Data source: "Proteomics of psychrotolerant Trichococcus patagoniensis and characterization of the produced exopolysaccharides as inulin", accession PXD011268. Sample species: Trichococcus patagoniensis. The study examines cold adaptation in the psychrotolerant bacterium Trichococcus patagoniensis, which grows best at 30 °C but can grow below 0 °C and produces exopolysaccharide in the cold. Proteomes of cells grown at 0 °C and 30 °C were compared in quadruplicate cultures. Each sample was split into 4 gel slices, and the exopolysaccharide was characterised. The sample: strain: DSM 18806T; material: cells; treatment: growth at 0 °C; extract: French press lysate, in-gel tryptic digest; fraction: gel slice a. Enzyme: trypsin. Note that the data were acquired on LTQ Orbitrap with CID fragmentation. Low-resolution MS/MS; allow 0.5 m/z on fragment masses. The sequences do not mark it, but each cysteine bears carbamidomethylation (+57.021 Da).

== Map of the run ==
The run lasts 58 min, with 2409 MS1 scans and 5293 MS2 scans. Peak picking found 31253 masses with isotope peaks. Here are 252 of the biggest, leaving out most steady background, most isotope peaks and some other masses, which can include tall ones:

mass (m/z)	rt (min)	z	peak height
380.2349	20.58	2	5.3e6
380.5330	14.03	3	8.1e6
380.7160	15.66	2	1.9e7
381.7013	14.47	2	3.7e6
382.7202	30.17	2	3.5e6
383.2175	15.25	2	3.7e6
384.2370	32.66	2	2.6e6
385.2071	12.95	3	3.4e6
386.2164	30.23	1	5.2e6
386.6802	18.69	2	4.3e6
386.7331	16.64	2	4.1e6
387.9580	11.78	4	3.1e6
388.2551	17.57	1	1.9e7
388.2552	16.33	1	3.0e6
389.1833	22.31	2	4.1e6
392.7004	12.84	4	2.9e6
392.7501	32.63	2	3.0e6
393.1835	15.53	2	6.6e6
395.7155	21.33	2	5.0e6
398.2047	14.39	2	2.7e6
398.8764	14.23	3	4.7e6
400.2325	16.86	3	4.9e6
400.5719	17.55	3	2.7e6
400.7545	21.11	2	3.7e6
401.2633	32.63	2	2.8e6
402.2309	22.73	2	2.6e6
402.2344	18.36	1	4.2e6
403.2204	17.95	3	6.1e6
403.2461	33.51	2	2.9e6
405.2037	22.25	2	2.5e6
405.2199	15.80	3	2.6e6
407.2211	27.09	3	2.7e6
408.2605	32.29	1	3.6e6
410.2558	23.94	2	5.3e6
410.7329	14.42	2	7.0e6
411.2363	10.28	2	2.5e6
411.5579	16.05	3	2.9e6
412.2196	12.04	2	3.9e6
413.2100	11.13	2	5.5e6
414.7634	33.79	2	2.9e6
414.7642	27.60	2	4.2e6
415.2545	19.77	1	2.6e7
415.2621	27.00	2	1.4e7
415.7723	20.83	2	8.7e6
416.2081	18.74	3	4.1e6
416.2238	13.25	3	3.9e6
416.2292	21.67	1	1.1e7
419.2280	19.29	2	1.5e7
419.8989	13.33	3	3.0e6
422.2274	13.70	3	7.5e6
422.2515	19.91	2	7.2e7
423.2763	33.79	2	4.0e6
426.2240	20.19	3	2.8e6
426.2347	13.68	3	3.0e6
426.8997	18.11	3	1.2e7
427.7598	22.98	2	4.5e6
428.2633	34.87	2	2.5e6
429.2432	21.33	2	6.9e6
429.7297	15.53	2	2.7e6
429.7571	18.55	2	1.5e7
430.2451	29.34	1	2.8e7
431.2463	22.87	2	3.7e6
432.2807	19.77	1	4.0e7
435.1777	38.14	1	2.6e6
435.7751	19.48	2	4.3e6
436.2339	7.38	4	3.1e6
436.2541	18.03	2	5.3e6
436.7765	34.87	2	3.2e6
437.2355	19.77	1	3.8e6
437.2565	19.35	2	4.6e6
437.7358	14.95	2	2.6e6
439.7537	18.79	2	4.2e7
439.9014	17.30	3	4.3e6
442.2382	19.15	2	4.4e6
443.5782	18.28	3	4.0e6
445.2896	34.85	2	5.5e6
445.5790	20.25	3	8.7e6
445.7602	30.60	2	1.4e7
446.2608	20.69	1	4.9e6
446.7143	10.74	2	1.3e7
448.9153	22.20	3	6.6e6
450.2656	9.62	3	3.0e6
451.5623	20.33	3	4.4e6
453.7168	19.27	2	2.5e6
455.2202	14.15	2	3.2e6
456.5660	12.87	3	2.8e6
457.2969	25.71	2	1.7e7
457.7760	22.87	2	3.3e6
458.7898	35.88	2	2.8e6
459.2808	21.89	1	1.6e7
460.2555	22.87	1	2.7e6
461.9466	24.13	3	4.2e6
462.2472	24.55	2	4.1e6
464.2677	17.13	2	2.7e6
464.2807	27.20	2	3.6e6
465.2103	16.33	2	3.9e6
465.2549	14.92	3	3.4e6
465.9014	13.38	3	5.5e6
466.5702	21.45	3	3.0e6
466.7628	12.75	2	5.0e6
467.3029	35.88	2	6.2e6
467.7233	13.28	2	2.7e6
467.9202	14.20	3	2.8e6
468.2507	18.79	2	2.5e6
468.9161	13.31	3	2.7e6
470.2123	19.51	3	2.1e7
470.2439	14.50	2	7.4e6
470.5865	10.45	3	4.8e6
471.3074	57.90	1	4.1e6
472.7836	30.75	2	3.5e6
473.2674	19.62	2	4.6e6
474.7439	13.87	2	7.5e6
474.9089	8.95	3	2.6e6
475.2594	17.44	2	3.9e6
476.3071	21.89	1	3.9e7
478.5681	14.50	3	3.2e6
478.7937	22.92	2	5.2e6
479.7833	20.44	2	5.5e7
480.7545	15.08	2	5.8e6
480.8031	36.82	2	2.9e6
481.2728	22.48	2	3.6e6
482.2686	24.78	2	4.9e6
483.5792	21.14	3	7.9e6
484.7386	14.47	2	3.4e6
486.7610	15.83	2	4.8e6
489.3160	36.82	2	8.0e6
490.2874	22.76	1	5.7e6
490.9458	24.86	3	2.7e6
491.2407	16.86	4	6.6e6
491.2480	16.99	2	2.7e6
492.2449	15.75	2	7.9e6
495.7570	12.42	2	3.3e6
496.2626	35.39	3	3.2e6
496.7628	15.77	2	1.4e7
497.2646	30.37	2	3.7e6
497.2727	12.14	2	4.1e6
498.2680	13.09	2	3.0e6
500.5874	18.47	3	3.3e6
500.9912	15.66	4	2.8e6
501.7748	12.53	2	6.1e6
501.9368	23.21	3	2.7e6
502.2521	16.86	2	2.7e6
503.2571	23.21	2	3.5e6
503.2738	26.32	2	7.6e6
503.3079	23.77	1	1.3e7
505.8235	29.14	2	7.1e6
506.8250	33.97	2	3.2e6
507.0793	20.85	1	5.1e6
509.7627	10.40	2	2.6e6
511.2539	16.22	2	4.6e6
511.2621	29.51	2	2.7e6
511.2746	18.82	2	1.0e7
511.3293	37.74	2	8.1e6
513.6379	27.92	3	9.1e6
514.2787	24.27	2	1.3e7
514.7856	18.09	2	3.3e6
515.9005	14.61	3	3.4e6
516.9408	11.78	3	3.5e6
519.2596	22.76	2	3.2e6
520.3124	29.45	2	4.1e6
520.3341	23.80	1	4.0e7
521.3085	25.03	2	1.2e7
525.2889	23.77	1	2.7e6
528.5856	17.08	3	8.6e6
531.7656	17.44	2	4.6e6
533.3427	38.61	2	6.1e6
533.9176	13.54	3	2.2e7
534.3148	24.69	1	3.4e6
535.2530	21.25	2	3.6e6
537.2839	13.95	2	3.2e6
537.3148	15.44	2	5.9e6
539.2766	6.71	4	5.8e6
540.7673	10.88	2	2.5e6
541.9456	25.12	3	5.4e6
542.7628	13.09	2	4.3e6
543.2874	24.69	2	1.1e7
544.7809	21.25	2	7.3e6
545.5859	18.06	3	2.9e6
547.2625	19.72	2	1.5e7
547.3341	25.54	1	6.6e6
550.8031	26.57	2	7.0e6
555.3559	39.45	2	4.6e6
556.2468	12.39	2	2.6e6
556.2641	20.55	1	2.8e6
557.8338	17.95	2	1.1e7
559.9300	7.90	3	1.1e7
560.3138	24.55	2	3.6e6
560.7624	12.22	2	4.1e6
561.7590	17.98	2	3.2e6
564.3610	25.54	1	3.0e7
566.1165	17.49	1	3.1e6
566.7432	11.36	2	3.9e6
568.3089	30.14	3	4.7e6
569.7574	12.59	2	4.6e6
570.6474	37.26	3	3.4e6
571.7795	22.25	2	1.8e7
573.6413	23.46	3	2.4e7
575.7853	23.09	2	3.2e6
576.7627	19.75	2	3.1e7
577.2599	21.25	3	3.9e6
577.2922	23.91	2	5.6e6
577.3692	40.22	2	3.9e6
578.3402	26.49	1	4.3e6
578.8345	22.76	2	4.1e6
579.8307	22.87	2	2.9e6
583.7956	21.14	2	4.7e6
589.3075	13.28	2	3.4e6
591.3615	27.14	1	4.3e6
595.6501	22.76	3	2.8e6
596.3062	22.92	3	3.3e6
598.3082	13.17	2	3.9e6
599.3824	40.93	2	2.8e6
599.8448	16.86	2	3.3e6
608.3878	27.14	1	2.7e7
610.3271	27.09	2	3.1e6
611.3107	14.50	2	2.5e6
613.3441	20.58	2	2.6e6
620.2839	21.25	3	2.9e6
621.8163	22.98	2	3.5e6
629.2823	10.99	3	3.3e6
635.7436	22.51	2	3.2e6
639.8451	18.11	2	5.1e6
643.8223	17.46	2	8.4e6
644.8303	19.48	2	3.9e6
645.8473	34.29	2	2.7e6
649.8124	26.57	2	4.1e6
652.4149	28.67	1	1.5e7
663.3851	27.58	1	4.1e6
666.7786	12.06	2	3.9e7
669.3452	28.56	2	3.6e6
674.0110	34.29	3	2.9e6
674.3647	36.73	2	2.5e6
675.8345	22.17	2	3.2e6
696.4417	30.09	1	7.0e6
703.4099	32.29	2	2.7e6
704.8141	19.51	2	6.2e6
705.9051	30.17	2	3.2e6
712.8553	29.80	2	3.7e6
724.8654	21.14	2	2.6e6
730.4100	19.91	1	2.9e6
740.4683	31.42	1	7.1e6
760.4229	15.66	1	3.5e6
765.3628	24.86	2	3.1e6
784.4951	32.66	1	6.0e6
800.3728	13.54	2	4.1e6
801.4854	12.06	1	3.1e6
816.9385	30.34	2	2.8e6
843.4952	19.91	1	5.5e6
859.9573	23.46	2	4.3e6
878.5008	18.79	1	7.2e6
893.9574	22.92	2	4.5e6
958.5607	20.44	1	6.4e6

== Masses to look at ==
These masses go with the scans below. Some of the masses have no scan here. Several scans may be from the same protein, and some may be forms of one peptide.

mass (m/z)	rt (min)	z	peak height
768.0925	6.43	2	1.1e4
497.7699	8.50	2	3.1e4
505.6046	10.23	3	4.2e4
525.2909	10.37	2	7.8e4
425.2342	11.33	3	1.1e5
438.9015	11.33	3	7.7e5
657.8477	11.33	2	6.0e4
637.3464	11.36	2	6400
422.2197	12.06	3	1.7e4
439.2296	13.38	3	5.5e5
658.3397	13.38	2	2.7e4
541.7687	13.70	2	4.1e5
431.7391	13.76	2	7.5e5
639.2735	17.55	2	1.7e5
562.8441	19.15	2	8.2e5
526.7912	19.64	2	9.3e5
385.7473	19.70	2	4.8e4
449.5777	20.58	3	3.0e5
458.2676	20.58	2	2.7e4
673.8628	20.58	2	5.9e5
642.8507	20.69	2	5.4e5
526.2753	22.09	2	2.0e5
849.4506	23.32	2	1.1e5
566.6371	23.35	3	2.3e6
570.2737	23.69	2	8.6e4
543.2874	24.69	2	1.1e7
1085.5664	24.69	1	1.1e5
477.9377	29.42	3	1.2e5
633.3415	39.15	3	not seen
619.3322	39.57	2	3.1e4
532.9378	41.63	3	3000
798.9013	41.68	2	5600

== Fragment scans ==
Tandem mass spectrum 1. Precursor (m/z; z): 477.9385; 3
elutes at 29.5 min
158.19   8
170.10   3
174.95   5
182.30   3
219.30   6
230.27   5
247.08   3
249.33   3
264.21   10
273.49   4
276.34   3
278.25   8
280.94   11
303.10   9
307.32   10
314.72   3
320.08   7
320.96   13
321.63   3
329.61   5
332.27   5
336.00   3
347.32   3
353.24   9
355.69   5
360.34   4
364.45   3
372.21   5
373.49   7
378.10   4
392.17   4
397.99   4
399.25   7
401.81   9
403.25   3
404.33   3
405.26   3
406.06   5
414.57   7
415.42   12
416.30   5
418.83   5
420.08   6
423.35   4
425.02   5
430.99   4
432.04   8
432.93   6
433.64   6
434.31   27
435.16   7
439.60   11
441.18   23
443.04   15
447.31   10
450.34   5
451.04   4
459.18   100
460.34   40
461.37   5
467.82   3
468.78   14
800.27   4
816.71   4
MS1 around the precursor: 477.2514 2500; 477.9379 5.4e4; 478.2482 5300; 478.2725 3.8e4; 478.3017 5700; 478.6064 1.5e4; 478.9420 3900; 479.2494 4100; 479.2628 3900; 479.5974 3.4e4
Labelled peaks: -
Rank 1: not identified

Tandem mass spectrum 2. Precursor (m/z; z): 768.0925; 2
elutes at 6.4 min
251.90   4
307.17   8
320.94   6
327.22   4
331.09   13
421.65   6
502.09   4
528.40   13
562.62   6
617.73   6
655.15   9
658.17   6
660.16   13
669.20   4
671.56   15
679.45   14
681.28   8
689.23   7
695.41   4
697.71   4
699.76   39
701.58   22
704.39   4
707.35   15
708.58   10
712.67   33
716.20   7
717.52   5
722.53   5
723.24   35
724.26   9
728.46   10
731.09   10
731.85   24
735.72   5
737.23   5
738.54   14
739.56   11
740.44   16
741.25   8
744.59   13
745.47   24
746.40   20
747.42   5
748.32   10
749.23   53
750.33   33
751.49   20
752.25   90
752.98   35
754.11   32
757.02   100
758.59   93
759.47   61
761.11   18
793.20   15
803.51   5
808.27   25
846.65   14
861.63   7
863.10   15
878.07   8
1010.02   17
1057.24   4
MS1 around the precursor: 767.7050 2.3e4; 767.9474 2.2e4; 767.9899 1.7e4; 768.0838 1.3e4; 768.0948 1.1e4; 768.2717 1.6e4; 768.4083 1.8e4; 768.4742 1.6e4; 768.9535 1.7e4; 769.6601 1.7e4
Labelled peaks: -
Rank 1: no reliable match

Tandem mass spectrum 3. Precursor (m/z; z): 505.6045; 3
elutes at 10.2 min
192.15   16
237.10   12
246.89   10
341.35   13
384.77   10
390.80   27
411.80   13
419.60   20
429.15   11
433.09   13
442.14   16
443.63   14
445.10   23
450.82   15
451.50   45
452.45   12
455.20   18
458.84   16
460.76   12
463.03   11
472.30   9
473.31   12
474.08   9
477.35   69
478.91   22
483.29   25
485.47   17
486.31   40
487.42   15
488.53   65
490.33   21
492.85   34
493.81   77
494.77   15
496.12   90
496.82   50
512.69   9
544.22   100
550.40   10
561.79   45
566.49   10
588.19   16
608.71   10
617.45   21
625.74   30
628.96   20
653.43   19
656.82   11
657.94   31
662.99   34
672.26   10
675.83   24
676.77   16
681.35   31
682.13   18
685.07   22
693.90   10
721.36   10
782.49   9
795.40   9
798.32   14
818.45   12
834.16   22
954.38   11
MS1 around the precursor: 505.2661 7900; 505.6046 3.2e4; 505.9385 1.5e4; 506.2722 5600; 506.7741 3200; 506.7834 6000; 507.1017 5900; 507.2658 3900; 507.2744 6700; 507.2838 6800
Labelled peaks:
mz,ion
237.10,a2
341.35,y6(2+)
429.15,y4-H2O
451.50,y12(3+)
477.35,b8-H2O(2+)
486.31,b8(2+)
544.22,y5
561.79,y10(2+)
625.74,y11(2+)
681.35,y6
685.07,b12(2+)
721.36,b6
Rank 1: YTQKTVIHPENGK
Posterior probability: 99%
Protein: DNA-directed RNA polymerase subunit beta' (rpoC, A0A2T5IJC0)

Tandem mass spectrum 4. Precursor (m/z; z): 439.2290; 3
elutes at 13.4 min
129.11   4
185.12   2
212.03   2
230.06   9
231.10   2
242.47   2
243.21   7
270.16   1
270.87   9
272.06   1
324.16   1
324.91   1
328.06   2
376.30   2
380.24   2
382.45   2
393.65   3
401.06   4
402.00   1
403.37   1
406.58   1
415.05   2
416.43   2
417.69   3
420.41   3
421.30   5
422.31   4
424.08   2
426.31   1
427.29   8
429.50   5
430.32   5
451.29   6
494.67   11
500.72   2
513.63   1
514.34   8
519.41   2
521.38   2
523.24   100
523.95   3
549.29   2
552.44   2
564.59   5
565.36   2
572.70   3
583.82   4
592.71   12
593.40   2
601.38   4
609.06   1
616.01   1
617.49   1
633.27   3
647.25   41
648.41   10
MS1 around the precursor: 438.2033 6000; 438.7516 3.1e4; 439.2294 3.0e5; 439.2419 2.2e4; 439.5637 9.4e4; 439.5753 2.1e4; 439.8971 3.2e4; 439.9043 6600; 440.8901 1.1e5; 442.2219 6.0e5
Labelled peaks:
mz,ion
328.06,b5
393.65,y7(2+)
451.29,y8(2+)
494.67,y9(2+)
523.24,y10(2+) or b12(2+)
592.71,y12-H2O(2+) or y12-NH3(2+)
601.38,y12(2+)
Rank 1: GGGVGSN(+0.98)GSTLRPR
Posterior probability: 95%
Protein: Vitamin B12-dependent ribonucleotide reductase (C8U37_11010, A0A2T5IJT7)

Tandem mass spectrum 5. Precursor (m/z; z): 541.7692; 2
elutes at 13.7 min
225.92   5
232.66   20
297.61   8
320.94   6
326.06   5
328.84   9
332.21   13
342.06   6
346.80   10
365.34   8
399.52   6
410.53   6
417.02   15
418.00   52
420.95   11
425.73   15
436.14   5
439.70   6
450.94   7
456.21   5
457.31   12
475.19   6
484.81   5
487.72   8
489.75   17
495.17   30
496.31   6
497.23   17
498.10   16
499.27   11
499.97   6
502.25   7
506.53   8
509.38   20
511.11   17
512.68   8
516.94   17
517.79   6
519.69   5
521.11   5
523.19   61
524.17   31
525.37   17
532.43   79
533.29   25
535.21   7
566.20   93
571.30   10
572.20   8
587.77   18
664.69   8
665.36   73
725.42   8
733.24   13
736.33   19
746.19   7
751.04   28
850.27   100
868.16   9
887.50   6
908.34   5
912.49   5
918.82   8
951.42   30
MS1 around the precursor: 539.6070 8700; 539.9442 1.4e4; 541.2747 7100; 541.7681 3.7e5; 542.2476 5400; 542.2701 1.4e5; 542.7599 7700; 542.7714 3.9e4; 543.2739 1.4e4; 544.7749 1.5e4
Labelled peaks:
mz,ion
332.21,y3
418.00,b4
425.73,y8(2+)
495.17,y4
496.31,y4 iso1
532.43,p-H2O(2+)
566.20,y5
571.30,b6-NH3
665.36,y6
733.24,b7-H2O
736.33,y7
850.27,y8
908.34,a9
951.42,y9
Rank 1: MTNAVAYGQK
Posterior probability: 99%
Protein: Vitamin B12-dependent ribonucleotide reductase (C8U37_11010, A0A2T5IJT7)

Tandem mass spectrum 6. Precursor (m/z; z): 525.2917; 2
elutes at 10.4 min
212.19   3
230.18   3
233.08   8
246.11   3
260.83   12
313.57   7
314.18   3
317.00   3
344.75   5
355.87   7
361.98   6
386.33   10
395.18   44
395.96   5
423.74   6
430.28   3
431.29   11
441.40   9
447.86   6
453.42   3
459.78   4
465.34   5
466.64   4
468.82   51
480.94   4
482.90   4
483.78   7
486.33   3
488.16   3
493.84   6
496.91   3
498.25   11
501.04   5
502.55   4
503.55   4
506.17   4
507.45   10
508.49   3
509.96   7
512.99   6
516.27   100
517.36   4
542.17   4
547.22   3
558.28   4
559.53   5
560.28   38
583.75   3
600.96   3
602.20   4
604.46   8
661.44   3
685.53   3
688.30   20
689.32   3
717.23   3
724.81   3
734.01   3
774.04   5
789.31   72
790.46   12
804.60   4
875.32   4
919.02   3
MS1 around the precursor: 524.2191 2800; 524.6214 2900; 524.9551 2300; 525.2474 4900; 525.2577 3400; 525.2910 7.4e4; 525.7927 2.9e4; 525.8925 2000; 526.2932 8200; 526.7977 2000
Labelled peaks:
mz,ion
233.08,a2
246.11,y2
260.83,b2
317.00,y3
361.98,b3
386.33,y7-H2O(2+)
395.18,y7(2+)
431.29,y4
468.82,y8(2+)
516.27,p-H2O(2+)
542.17,y5-H2O
560.28,y5
602.20,b5-NH3
688.30,y6
689.32,y6 iso1
789.31,y7
790.46,y7 iso1
875.32,b8
Rank 1: IFTKENAAR
Posterior probability: 99%
Protein: Penicillin-binding protein (C8U37_109114, A0A2T5IKJ1)

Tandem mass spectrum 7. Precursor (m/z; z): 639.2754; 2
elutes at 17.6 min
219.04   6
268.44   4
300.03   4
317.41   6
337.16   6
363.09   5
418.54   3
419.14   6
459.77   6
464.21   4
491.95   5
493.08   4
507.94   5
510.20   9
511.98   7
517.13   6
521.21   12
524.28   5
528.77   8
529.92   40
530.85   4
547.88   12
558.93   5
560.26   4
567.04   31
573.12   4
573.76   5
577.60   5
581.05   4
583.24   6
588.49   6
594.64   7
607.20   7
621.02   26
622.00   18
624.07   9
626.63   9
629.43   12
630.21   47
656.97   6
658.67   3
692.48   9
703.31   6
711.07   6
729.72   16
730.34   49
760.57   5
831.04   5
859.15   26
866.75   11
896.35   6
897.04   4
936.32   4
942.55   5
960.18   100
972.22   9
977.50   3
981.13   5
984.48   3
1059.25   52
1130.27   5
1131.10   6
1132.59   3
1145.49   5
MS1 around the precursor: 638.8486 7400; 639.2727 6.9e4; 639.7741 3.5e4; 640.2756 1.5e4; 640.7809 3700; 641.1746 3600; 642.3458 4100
Labelled peaks:
mz,ion
219.04,b2
300.03,b3-H2O
363.09,y3
419.14,b4
491.95,y4-H2O
510.20,y4
521.21,y9-H2O(2+)
529.92,y9(2+)
567.04,y5
630.21,p-H2O(2+)
711.07,b6
730.34,y6
859.15,y7
960.18,y8
1059.25,y9
Rank 1: SMVTEYGM(+15.99)SEK
Posterior probability: 99%
Protein: ATP-dependent zinc metalloprotease FtsH (ftsH, A0A2T5IPB1)

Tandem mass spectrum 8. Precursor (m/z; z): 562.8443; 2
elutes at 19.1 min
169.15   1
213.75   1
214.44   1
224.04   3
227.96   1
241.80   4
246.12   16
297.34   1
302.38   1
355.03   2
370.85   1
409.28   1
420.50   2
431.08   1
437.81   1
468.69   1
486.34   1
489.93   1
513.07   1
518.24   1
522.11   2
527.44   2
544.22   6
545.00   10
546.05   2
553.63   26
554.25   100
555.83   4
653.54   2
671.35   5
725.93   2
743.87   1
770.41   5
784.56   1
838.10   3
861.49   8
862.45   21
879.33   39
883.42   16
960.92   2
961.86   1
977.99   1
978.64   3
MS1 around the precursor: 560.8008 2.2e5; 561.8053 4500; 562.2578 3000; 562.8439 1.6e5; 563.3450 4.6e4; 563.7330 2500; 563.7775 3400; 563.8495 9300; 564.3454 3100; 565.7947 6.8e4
Labelled peaks:
mz,ion
224.04,b2-H2O
246.12,y2
554.25,p-H2O(2+)
671.35,y6
770.41,y7
861.49,b8-H2O
862.45,b8-NH3
879.33,b8
883.42,y8
Rank 1: QILVGRPDVK
Posterior probability: 95%
Protein: ATP-dependent zinc metalloprotease FtsH (ftsH, A0A2T5IPB1)

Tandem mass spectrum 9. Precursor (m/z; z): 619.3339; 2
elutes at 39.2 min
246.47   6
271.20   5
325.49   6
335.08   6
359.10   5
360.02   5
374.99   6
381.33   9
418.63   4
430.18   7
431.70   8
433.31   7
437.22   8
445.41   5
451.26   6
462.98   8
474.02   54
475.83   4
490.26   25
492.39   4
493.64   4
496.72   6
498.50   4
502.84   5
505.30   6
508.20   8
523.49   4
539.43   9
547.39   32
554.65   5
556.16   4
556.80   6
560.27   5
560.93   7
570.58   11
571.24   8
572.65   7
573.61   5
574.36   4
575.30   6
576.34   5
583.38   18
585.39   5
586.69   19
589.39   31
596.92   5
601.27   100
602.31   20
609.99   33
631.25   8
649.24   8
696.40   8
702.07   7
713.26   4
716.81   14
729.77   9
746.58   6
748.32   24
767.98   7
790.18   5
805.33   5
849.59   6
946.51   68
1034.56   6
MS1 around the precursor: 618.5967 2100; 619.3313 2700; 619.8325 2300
Labelled peaks:
mz,ion
433.31,y4
474.02,y9(2+)
490.26,y5
508.20,a5
547.39,y10(2+)
571.24,y6-H2O
589.39,y6
609.99,p-H2O(2+)
631.25,b6-H2O
649.24,b6
748.32,b7
805.33,b8
849.59,y8
946.51,y9
1034.56,b10
Rank 1: GSFPFLVGQTGK
Posterior probability: 99%
Protein: Vitamin B12-dependent ribonucleotide reductase (C8U37_11010, A0A2T5IJT7)

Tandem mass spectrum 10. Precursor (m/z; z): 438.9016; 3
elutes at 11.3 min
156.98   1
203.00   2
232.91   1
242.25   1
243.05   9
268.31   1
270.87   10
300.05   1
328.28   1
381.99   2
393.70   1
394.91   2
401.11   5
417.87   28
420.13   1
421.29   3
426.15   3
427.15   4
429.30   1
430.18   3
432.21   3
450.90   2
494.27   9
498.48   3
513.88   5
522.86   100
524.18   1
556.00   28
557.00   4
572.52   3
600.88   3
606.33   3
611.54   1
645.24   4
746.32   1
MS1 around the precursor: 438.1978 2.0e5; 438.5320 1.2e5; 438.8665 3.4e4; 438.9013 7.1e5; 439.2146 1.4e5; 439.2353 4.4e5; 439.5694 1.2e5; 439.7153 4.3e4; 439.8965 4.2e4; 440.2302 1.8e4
Labelled peaks:
mz,ion
243.05,a4
270.87,b4 or y4(2+)
381.99,y11(3+)
401.11,y12(3+)
450.90,y8(2+)
494.27,y9(2+)
522.86,y10(2+)
572.52,y11(2+)
600.88,y12(2+)
Rank 1: GGGVGSNGSTLRPR
Posterior probability: 90%
Protein: Vitamin B12-dependent ribonucleotide reductase (C8U37_11010, A0A2T5IJT7)

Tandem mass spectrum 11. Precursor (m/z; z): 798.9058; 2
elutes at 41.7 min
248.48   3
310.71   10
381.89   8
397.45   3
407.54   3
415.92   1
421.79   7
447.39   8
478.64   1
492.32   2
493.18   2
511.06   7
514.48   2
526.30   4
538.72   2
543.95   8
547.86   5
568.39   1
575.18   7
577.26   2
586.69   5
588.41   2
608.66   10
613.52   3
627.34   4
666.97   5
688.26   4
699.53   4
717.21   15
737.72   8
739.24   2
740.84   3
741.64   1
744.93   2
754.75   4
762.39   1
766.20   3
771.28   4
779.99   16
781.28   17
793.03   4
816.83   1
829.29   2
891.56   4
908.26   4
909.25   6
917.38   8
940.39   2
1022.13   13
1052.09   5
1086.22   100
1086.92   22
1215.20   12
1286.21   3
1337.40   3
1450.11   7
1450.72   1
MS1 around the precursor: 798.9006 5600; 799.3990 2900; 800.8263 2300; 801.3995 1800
Labelled peaks:
mz,ion
310.71,b2
381.89,b3
511.06,b4
543.95,y10(2+)
575.18,y5
608.66,y11(2+)
688.26,y6
717.21,y13(2+)
766.20,a7
909.25,b8
1022.13,b9
1086.22,y10
1215.20,y11
1337.40,b12
Rank 1: YFAEPGEDIPAFIK
Posterior probability: 99%
Protein: DNA-directed RNA polymerase subunit beta' (rpoC, A0A2T5IJC0)

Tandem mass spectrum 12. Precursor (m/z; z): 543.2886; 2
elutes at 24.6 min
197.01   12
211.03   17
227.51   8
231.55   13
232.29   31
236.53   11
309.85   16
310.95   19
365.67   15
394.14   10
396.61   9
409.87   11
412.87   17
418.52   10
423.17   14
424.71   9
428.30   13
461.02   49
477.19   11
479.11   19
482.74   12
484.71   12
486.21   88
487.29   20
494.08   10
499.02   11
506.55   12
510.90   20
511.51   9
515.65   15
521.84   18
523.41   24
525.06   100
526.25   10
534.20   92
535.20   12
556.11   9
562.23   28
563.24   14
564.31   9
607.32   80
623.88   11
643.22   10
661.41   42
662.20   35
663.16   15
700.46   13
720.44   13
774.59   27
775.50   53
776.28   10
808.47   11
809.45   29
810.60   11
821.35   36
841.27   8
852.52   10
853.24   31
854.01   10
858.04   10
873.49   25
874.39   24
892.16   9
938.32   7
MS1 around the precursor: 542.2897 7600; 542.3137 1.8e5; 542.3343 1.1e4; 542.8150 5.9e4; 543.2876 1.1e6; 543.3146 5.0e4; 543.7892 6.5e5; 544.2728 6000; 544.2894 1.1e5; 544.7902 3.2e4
Labelled peaks:
mz,ion
479.11,b4
534.20,p-H2O(2+)
607.32,y5
720.44,y6
821.35,y7
Rank 1: TYTIPYTAR
Posterior probability: 85%
Protein: DNA-directed RNA polymerase subunit beta' (rpoC, A0A2T5IJC0)

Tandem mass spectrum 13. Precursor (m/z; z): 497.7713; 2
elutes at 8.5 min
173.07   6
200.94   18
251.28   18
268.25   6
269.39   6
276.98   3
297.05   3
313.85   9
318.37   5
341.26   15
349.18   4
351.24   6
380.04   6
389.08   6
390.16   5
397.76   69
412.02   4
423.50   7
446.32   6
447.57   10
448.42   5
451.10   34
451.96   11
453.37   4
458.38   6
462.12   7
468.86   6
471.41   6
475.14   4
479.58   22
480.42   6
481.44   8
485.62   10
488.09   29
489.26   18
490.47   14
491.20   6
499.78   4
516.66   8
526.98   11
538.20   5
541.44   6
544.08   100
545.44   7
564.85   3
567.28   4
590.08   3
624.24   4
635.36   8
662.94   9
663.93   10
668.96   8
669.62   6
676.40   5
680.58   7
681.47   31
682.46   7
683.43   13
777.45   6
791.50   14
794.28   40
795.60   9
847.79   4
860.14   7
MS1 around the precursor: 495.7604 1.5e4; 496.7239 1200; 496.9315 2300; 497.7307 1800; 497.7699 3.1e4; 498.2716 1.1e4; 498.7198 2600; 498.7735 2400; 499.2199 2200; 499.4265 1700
Compared with scan 3, this peptide measures about 520.26 Da lighter. Shared peaks include scan 3's y5, y6 and y6(2+). Moved by the same mass: that scan's b6 to 200.94 (b2 here).
Labelled peaks:
mz,ion
173.07,a2
200.94,b2
313.85,b3
341.26,y6(2+)
397.76,y7(2+)
447.57,y8(2+)
451.10,b4
451.96,b4 iso1
544.08,y5
681.47,y6
682.46,y6 iso1
791.50,b7
794.28,y7
Rank 1: TVIHPENGK
Posterior probability: 99%
Protein: DNA-directed RNA polymerase subunit beta' (rpoC, A0A2T5IJC0)

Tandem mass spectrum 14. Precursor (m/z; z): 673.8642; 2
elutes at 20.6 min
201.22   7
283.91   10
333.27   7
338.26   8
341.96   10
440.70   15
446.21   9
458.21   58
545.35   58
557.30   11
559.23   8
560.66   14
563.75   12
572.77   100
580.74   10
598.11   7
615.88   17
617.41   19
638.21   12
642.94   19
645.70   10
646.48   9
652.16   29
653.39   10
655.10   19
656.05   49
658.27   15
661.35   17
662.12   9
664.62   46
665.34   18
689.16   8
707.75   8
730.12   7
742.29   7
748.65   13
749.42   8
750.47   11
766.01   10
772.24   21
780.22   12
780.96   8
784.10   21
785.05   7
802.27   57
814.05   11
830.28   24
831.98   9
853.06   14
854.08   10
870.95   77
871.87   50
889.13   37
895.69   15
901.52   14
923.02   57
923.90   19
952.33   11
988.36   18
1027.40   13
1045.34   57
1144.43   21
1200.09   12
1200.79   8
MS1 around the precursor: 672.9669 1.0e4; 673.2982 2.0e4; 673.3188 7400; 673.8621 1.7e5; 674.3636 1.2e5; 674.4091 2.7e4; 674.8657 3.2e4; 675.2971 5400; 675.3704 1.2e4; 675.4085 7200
Labelled peaks:
mz,ion
283.91,b3-H2O
446.21,b5
458.21,y4
545.35,y5
572.77,y11(2+)
658.27,y6
664.62,p-H2O(2+)
689.16,b7
772.24,y7
802.27,b8
889.13,b9
988.36,y9
1027.40,y10-H2O
1045.34,y10
1144.43,y11
Rank 1: TTVGSENISPTIK
Posterior probability: 99%
Protein: Penicillin-binding protein (C8U37_109114, A0A2T5IKJ1)

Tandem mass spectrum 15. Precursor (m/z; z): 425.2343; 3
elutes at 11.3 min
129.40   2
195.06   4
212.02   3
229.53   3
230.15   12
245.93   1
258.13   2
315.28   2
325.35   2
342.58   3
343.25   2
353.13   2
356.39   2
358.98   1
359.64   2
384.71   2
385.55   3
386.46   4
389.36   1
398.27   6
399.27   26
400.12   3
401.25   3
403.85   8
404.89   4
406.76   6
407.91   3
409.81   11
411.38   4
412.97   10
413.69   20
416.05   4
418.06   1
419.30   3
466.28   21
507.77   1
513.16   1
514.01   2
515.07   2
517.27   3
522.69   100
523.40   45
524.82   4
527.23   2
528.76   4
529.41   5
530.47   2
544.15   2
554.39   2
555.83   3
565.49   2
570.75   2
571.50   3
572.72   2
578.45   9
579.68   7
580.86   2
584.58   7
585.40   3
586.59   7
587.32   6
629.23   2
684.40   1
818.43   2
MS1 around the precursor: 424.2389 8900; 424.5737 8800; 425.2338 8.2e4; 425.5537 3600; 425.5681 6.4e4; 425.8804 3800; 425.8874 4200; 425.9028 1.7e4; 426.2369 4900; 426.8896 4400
Labelled peaks:
mz,ion
212.02,b2-H2O
230.15,b2
409.81,y7(2+)
466.28,y8(2+)
522.69,y9(2+)
Rank 1: TQLITGNKNER
Posterior probability: 98%
Protein: SWIM zinc finger protein (C8U37_10583, A0A2T5IMZ2)

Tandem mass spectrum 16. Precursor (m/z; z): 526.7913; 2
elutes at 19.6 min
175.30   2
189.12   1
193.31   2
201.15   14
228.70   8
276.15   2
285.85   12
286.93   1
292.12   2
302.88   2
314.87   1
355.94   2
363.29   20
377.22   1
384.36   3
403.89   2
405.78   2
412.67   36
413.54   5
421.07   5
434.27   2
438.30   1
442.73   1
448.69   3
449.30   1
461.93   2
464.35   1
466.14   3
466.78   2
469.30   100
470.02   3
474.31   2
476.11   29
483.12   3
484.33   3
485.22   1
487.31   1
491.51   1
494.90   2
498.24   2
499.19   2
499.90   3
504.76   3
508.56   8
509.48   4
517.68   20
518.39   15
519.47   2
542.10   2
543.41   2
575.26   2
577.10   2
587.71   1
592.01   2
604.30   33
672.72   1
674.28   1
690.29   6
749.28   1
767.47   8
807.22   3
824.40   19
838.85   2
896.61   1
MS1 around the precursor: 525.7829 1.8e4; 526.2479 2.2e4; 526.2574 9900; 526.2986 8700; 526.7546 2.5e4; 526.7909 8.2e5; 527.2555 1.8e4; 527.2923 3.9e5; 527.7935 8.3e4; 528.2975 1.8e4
Labelled peaks:
mz,ion
201.15,a2
285.85,b3
302.88,y5(2+)
363.29,y3
384.36,y6(2+)
412.67,y7(2+)
421.07,a4
469.30,y8(2+)
476.11,y4
517.68,p-H2O(2+)
604.30,y5
690.29,b6
767.47,y6
807.22,y7-NH3
824.40,y7
Rank 1: DLGYKISTR
Posterior probability: 99%
Protein: DNA-directed RNA polymerase subunit beta' (rpoC, A0A2T5IJC0)

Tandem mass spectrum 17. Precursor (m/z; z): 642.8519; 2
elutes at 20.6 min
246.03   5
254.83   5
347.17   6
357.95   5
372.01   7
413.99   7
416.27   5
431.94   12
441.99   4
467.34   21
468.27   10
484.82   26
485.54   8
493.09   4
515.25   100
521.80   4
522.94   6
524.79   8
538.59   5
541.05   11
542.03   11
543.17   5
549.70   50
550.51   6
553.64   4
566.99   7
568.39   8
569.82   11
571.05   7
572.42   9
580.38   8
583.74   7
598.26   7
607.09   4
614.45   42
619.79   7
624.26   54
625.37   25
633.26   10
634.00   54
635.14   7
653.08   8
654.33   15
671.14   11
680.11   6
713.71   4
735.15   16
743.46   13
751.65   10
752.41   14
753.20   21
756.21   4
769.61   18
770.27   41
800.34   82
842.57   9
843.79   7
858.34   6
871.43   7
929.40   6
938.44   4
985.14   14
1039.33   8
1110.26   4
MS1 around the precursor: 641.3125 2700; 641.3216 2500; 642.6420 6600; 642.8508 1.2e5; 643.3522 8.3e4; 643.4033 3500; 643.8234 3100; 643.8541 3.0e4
Labelled peaks:
mz,ion
246.03,y2
347.17,y3
413.99,b4
467.34,b5-H2O
493.09,y10(2+)
515.25,y5
542.03,b6
543.17,b6 iso1
549.70,y11(2+)
614.45,y6
634.00,p-H2O(2+)
653.08,b7-H2O
654.33,b7-NH3
671.14,b7
743.46,y7
752.41,b8-H2O
753.20,b8-NH3
770.27,b8
800.34,y8
871.43,y9
938.44,b10
985.14,y10
1039.33,b11
Rank 1: SVINAGEVPATAR
Posterior probability: 99%
Protein: DNA-directed RNA polymerase subunit beta' (rpoC, A0A2T5IJC0)

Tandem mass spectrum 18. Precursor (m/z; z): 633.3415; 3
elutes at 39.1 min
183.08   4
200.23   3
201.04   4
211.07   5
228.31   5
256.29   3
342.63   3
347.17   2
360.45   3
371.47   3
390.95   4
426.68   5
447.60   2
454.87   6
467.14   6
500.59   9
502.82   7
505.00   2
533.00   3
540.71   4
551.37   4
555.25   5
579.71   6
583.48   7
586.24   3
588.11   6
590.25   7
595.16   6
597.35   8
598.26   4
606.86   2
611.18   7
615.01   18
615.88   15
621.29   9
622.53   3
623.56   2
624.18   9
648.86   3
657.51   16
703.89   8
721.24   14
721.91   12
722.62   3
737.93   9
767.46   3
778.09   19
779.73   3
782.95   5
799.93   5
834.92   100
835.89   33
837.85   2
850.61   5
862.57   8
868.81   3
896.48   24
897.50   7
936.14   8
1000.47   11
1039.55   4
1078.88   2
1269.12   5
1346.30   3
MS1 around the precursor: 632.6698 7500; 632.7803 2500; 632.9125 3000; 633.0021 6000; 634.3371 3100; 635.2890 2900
Labelled peaks: -
Rank 1: no reliable match

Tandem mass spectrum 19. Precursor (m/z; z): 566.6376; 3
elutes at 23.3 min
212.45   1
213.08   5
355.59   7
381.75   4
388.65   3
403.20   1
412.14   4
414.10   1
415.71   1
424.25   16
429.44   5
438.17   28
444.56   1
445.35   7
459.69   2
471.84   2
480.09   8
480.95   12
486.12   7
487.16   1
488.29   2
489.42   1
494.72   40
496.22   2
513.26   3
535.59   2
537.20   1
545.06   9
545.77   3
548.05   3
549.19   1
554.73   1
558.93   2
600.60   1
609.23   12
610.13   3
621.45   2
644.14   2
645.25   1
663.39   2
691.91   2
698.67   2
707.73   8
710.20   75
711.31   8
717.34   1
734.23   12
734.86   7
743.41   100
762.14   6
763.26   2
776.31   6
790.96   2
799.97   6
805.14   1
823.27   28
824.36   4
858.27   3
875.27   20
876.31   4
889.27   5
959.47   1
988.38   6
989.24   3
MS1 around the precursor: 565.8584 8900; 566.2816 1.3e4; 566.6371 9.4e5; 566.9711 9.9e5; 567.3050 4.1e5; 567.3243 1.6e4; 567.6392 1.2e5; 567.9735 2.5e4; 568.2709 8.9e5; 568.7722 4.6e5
Labelled peaks:
mz,ion
213.08,b2
355.59,y6(2+)
381.75,b7(2+)
412.14,y7(2+)
438.17,b8(2+)
480.09,y4
494.72,b9(2+)
545.06,b10(2+)
609.23,y5
610.13,y5 iso1
707.73,y12(2+)
710.20,y6
711.31,y6 iso1
734.23,y13-H2O(2+) or a7
743.41,y13(2+)
776.31,b14(2+)
799.97,y14(2+)
823.27,y7
824.36,y7 iso1
875.27,b8
876.31,b8 iso1
988.38,b9
989.24,b9 iso1
Rank 1: VLAVHNQLITEDM(+15.99)AK
Posterior probability: 99%
Protein: DNA-directed RNA polymerase subunit beta' (rpoC, A0A2T5IJC0)

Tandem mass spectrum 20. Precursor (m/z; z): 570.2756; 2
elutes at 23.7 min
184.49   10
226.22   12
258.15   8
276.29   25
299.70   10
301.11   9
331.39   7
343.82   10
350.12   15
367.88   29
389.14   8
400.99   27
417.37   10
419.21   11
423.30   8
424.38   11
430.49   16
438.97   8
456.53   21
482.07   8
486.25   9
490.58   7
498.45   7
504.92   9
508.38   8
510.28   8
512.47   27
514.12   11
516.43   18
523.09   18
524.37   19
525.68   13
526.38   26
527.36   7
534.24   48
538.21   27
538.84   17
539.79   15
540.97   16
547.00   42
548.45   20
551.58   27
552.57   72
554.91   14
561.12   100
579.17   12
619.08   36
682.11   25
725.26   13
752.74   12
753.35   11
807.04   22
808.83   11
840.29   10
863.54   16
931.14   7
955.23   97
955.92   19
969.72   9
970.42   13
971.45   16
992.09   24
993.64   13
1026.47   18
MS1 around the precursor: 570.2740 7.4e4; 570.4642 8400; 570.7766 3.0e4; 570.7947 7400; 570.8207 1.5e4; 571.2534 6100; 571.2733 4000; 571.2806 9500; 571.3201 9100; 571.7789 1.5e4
Labelled peaks:
mz,ion
561.12,p-H2O(2+)
753.35,y5
807.04,b7
840.29,y6
955.23,y7
1026.47,y8
Rank 1: LADSYQEWK
Posterior probability: 60%
Protein: Uncharacterized protein YhaN (C8U37_10134, A0A2T5IQX2), if the peptide is right

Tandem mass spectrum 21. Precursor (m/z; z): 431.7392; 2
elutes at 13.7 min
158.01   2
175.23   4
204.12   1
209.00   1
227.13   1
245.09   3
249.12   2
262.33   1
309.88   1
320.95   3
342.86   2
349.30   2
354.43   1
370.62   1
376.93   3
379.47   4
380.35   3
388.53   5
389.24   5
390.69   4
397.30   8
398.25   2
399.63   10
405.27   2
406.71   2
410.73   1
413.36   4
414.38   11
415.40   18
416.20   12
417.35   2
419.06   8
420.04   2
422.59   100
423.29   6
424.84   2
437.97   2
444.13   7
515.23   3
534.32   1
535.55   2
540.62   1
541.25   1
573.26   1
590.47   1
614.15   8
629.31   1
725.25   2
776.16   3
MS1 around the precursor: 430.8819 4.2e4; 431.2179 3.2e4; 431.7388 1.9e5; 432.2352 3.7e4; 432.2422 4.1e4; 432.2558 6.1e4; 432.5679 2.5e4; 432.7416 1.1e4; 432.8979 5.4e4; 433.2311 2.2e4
Labelled peaks: -
Rank 1: unidentified

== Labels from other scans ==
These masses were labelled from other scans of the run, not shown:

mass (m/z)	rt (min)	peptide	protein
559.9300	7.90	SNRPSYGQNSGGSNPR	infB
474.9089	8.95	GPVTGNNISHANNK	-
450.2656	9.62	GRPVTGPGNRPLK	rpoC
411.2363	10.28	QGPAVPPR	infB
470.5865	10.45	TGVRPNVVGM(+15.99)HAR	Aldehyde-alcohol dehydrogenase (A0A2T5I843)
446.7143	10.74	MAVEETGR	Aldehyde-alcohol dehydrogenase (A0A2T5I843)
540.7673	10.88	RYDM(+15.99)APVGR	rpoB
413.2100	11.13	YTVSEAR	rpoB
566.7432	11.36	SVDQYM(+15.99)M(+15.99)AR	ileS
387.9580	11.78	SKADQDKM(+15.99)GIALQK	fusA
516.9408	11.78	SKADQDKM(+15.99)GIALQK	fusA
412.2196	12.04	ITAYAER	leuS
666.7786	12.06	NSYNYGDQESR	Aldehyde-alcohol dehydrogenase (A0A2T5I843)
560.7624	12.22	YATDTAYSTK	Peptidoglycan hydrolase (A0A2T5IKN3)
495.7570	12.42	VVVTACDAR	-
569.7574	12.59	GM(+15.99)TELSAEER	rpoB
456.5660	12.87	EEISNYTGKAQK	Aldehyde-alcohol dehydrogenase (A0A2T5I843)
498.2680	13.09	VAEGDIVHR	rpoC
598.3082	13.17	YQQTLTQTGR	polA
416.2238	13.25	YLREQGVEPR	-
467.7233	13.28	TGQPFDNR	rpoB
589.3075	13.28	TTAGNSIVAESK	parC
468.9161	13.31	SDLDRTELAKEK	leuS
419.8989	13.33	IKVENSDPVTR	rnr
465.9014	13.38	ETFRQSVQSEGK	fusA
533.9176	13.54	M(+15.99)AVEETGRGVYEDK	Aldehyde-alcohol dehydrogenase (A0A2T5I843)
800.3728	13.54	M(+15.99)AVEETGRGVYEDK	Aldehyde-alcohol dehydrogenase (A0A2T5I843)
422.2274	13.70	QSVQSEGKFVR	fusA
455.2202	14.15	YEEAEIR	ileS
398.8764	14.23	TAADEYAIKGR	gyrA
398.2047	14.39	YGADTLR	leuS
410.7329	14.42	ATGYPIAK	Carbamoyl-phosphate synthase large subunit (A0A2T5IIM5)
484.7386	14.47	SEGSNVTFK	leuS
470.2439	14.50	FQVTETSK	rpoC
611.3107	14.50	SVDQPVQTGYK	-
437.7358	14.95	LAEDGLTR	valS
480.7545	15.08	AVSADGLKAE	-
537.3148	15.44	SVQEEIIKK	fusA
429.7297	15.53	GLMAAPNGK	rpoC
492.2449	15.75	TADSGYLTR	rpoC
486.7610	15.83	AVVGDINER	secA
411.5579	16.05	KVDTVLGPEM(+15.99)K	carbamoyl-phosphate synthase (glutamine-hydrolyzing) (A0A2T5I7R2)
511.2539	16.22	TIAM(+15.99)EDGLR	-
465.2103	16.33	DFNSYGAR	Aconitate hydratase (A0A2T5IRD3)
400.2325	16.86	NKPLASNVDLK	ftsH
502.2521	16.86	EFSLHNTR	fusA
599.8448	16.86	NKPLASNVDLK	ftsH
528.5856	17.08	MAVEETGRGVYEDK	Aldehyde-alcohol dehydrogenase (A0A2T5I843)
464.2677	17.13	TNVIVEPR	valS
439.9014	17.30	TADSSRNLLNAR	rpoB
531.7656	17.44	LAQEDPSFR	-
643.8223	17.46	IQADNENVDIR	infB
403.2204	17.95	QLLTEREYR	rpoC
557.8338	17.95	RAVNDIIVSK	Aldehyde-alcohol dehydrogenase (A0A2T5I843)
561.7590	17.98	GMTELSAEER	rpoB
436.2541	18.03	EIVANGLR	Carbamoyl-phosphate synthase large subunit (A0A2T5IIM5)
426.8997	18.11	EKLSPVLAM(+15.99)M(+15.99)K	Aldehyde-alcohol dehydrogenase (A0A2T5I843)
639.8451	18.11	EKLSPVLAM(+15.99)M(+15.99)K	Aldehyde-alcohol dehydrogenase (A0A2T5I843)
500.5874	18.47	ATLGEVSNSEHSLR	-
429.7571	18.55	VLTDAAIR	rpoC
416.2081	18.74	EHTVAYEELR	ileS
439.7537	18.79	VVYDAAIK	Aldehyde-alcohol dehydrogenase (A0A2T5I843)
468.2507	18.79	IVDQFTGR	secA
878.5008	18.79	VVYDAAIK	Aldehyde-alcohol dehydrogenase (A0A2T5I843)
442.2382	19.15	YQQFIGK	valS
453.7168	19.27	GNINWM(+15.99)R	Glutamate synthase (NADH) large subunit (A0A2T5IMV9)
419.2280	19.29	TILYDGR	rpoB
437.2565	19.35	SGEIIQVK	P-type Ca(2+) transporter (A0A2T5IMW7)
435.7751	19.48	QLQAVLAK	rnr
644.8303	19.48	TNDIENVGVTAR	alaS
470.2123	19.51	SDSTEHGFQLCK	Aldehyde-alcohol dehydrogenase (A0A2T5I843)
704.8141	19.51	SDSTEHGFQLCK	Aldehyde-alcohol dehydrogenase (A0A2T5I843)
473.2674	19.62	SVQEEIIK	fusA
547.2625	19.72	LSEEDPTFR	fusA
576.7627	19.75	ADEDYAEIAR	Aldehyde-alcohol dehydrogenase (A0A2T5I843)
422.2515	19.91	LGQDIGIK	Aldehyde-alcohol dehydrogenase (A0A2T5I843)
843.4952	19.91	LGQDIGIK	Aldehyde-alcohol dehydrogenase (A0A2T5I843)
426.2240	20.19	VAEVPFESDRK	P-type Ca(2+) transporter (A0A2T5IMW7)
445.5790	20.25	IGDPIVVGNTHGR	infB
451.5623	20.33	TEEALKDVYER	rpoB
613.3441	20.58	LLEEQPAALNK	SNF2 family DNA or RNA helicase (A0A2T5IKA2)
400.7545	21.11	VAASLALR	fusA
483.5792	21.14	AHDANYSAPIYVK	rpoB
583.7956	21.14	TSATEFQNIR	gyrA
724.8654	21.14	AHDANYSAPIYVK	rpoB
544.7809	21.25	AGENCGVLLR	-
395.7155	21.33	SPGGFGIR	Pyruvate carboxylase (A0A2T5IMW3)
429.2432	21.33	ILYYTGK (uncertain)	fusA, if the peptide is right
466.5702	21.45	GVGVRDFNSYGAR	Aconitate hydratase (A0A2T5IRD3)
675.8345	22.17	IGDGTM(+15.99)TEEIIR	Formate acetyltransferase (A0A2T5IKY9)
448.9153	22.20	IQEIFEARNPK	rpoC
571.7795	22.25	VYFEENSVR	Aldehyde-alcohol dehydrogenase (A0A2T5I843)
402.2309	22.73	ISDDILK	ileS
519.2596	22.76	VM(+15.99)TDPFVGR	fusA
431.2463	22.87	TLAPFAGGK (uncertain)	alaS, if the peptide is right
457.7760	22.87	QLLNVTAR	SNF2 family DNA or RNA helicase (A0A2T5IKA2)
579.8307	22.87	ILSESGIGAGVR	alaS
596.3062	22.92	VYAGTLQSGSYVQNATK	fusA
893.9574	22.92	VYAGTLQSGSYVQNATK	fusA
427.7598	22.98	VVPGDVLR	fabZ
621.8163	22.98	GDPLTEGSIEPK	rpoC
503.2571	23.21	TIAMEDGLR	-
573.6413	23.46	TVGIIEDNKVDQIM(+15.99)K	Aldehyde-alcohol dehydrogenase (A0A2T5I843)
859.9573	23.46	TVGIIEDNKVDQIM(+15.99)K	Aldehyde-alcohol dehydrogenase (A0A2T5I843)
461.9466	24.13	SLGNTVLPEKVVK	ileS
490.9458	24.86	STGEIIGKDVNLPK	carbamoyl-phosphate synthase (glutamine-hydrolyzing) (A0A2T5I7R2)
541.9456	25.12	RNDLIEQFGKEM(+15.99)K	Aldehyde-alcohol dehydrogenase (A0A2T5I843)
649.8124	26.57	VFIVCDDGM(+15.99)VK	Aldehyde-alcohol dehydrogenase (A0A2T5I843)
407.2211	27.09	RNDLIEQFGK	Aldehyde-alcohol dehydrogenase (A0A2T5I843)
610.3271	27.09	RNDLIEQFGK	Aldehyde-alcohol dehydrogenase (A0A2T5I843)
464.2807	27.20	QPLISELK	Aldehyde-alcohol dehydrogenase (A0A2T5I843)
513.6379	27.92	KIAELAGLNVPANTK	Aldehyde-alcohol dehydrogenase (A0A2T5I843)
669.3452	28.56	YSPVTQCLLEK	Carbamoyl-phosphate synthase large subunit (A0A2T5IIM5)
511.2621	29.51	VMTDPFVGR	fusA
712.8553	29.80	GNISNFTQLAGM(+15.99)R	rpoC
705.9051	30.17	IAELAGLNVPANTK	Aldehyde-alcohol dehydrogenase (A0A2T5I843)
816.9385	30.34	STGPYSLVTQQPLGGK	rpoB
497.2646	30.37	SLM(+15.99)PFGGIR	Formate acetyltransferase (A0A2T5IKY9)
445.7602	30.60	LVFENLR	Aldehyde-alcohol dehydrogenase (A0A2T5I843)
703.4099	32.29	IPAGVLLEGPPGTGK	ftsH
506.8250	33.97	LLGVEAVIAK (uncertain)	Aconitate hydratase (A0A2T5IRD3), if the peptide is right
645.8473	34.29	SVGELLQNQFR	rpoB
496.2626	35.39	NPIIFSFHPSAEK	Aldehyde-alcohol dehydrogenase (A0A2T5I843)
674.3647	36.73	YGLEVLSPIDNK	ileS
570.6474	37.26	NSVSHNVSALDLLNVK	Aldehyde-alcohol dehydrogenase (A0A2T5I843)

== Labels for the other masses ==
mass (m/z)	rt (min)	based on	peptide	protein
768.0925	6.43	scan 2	unknown	-
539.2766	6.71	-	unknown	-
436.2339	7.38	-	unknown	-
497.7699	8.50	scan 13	TVIHPENGK	rpoC
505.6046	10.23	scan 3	YTQKTVIHPENGK	rpoC
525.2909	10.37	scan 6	IFTKENAAR	Penicillin-binding protein (A0A2T5IKJ1)
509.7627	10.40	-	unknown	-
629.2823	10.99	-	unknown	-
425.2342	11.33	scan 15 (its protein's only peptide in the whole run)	TQLITGNKNER	SWIM zinc finger protein (A0A2T5IMZ2) (rests on one peptide)
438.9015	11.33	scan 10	GGGVGSNGSTLRPR	Vitamin B12-dependent ribonucleotide reductase (A0A2T5IJT7)
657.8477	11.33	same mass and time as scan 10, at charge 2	GGGVGSNGSTLRPR	Vitamin B12-dependent ribonucleotide reductase (A0A2T5IJT7)
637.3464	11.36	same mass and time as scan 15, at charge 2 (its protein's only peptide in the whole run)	TQLITGNKNER	SWIM zinc finger protein (A0A2T5IMZ2) (rests on one peptide)
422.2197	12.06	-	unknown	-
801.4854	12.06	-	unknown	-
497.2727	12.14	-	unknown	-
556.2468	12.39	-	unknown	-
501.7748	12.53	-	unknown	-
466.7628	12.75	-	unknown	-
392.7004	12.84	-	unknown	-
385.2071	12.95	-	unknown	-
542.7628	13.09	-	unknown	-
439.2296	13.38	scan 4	GGGVGSN(+0.98)GSTLRPR	Vitamin B12-dependent ribonucleotide reductase (A0A2T5IJT7)
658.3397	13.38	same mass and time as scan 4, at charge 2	GGGVGSN(+0.98)GSTLRPR	Vitamin B12-dependent ribonucleotide reductase (A0A2T5IJT7)
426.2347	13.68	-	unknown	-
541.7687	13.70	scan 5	MTNAVAYGQK	Vitamin B12-dependent ribonucleotide reductase (A0A2T5IJT7)
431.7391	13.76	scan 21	unknown	-
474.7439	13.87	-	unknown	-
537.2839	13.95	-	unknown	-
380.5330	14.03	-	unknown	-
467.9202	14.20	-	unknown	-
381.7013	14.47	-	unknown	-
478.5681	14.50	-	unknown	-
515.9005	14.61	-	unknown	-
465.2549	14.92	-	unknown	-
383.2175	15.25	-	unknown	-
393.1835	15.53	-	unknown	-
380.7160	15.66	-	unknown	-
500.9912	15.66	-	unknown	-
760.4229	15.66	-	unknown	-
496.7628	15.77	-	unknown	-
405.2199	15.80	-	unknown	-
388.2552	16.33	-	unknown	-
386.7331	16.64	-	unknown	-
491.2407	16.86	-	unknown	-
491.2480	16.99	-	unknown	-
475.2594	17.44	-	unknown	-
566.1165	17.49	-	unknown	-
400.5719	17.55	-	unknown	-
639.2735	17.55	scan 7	SMVTEYGM(+15.99)SEK	ftsH
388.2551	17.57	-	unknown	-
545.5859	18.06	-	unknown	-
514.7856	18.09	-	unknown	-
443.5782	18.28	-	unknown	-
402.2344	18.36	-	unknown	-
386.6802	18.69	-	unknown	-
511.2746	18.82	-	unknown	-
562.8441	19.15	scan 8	QILVGRPDVK	ftsH
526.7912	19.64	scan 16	DLGYKISTR	rpoC
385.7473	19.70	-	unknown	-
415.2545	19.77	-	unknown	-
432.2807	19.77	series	likely a PEG-type polymer or detergent, one of a series with steps of C2H4O	-
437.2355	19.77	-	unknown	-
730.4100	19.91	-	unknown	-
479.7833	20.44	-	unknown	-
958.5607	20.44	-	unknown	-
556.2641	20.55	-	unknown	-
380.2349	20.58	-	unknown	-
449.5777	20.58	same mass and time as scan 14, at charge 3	TTVGSENISPTIK	Penicillin-binding protein (A0A2T5IKJ1)
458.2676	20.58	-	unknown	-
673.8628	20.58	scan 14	TTVGSENISPTIK	Penicillin-binding protein (A0A2T5IKJ1)
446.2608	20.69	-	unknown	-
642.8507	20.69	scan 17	SVINAGEVPATAR	rpoC
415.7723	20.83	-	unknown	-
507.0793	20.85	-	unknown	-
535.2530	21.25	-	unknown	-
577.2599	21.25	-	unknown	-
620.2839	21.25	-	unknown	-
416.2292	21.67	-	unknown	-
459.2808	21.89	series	likely a PEG-type polymer or detergent, one of a series with steps of C2H4O	-
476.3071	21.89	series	likely a PEG-type polymer or detergent, one of a series with steps of C2H4O	-
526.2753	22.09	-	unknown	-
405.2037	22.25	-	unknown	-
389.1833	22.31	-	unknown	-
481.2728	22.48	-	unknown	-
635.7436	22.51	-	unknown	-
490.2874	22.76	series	likely a PEG-type polymer or detergent, one of a series with steps of C2H4O	-
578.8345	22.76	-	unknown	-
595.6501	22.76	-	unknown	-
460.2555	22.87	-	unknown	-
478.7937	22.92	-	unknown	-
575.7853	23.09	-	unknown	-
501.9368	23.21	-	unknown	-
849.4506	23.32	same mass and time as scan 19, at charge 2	VLAVHNQLITEDM(+15.99)AK	rpoC
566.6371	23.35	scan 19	VLAVHNQLITEDM(+15.99)AK	rpoC
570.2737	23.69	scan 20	LADSYQEWK (uncertain)	Uncharacterized protein YhaN (A0A2T5IQX2), if the peptide is right
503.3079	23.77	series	likely a PEG-type polymer or detergent, one of a series with steps of C2H4O	-
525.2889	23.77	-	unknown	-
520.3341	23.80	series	likely a PEG-type polymer or detergent, one of a series with steps of C2H4O	-
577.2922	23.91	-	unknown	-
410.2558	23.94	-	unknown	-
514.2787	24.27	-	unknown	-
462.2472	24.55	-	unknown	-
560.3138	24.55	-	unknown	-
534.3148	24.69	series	likely a PEG-type polymer or detergent, one of a series with steps of C2H4O	-
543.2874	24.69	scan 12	TYTIPYTAR	rpoC
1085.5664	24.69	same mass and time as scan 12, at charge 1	TYTIPYTAR	rpoC
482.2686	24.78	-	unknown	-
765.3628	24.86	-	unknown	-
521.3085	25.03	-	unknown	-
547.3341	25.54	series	likely a PEG-type polymer or detergent, one of a series with steps of C2H4O	-
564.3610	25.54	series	likely a PEG-type polymer or detergent, one of a series with steps of C2H4O	-
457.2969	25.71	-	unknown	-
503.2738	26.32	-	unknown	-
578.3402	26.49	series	likely a PEG-type polymer or detergent, one of a series with steps of C2H4O	-
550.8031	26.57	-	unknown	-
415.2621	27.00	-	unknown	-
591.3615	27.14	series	likely a PEG-type polymer or detergent, one of a series with steps of C2H4O	-
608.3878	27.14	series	likely a PEG-type polymer or detergent, one of a series with steps of C2H4O	-
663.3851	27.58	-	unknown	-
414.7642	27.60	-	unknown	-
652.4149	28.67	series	likely a PEG-type polymer or detergent, one of a series with steps of C2H4O	-
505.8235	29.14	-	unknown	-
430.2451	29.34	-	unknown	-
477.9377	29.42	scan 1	unknown	-
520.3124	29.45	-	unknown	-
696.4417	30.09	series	likely a PEG-type polymer or detergent, one of a series with steps of C2H4O	-
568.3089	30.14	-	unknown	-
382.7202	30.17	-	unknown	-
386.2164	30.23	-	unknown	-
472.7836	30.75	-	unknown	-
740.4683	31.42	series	likely a PEG-type polymer or detergent, one of a series with steps of C2H4O	-
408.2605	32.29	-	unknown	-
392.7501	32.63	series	likely a PEG-type polymer or detergent, one of a series with steps of C2H4O	-
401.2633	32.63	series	likely a PEG-type polymer or detergent, one of a series with steps of C2H4O	-
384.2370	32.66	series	likely a PEG-type polymer or detergent, one of a series with steps of C2H4O	-
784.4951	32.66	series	likely a PEG-type polymer or detergent, one of a series with steps of C2H4O	-
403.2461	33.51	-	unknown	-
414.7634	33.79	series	likely a PEG-type polymer or detergent, one of a series with steps of C2H4O	-
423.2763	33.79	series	likely a PEG-type polymer or detergent, one of a series with steps of C2H4O	-
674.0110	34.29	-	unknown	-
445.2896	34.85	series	likely a PEG-type polymer or detergent, one of a series with steps of C2H4O	-
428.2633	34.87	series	likely a PEG-type polymer or detergent, one of a series with steps of C2H4O	-
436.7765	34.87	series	likely a PEG-type polymer or detergent, one of a series with steps of C2H4O	-
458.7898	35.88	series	likely a PEG-type polymer or detergent, one of a series with steps of C2H4O	-
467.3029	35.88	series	likely a PEG-type polymer or detergent, one of a series with steps of C2H4O	-
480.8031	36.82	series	likely a PEG-type polymer or detergent, one of a series with steps of C2H4O	-
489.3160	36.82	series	likely a PEG-type polymer or detergent, one of a series with steps of C2H4O	-
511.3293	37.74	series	likely a PEG-type polymer or detergent, one of a series with steps of C2H4O	-
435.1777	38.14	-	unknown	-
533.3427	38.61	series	likely a PEG-type polymer or detergent, one of a series with steps of C2H4O	-
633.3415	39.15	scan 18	unknown	-
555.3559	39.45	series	likely a PEG-type polymer or detergent, one of a series with steps of C2H4O	-
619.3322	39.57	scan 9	GSFPFLVGQTGK	Vitamin B12-dependent ribonucleotide reductase (A0A2T5IJT7)
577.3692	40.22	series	likely a PEG-type polymer or detergent, one of a series with steps of C2H4O	-
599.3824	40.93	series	likely a PEG-type polymer or detergent, one of a series with steps of C2H4O	-
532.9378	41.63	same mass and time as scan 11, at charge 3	YFAEPGEDIPAFIK	rpoC
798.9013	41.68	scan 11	YFAEPGEDIPAFIK	rpoC
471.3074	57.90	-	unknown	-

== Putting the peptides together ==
- Scans 3, 11, 12, 13, 16, 17 and 19: 7 peptides of DNA-directed RNA polymerase subunit beta' (rpoC, A0A2T5IJC0). These scans cover residues 594-607, 645-653, 847-874, 1002-1010 and 1106-1118 of its 1214 residues.
- Scans 4, 5, 9 and 10: 3 peptides of Vitamin B12-dependent ribonucleotide reductase (C8U37_11010, A0A2T5IJT7). These scans cover residues 201-214, 448-457 and 583-594 of its 843 residues.
- Scans 6 and 14: 2 peptides of Penicillin-binding protein (C8U37_109114, A0A2T5IKJ1). These scans cover residues 34-42 and 168-180 of its 913 residues.
- Scans 7 and 8: 2 peptides of ATP-dependent zinc metalloprotease FtsH (ftsH, A0A2T5IPB1). These scans cover residues 355-364 and 539-549 of its 703 residues.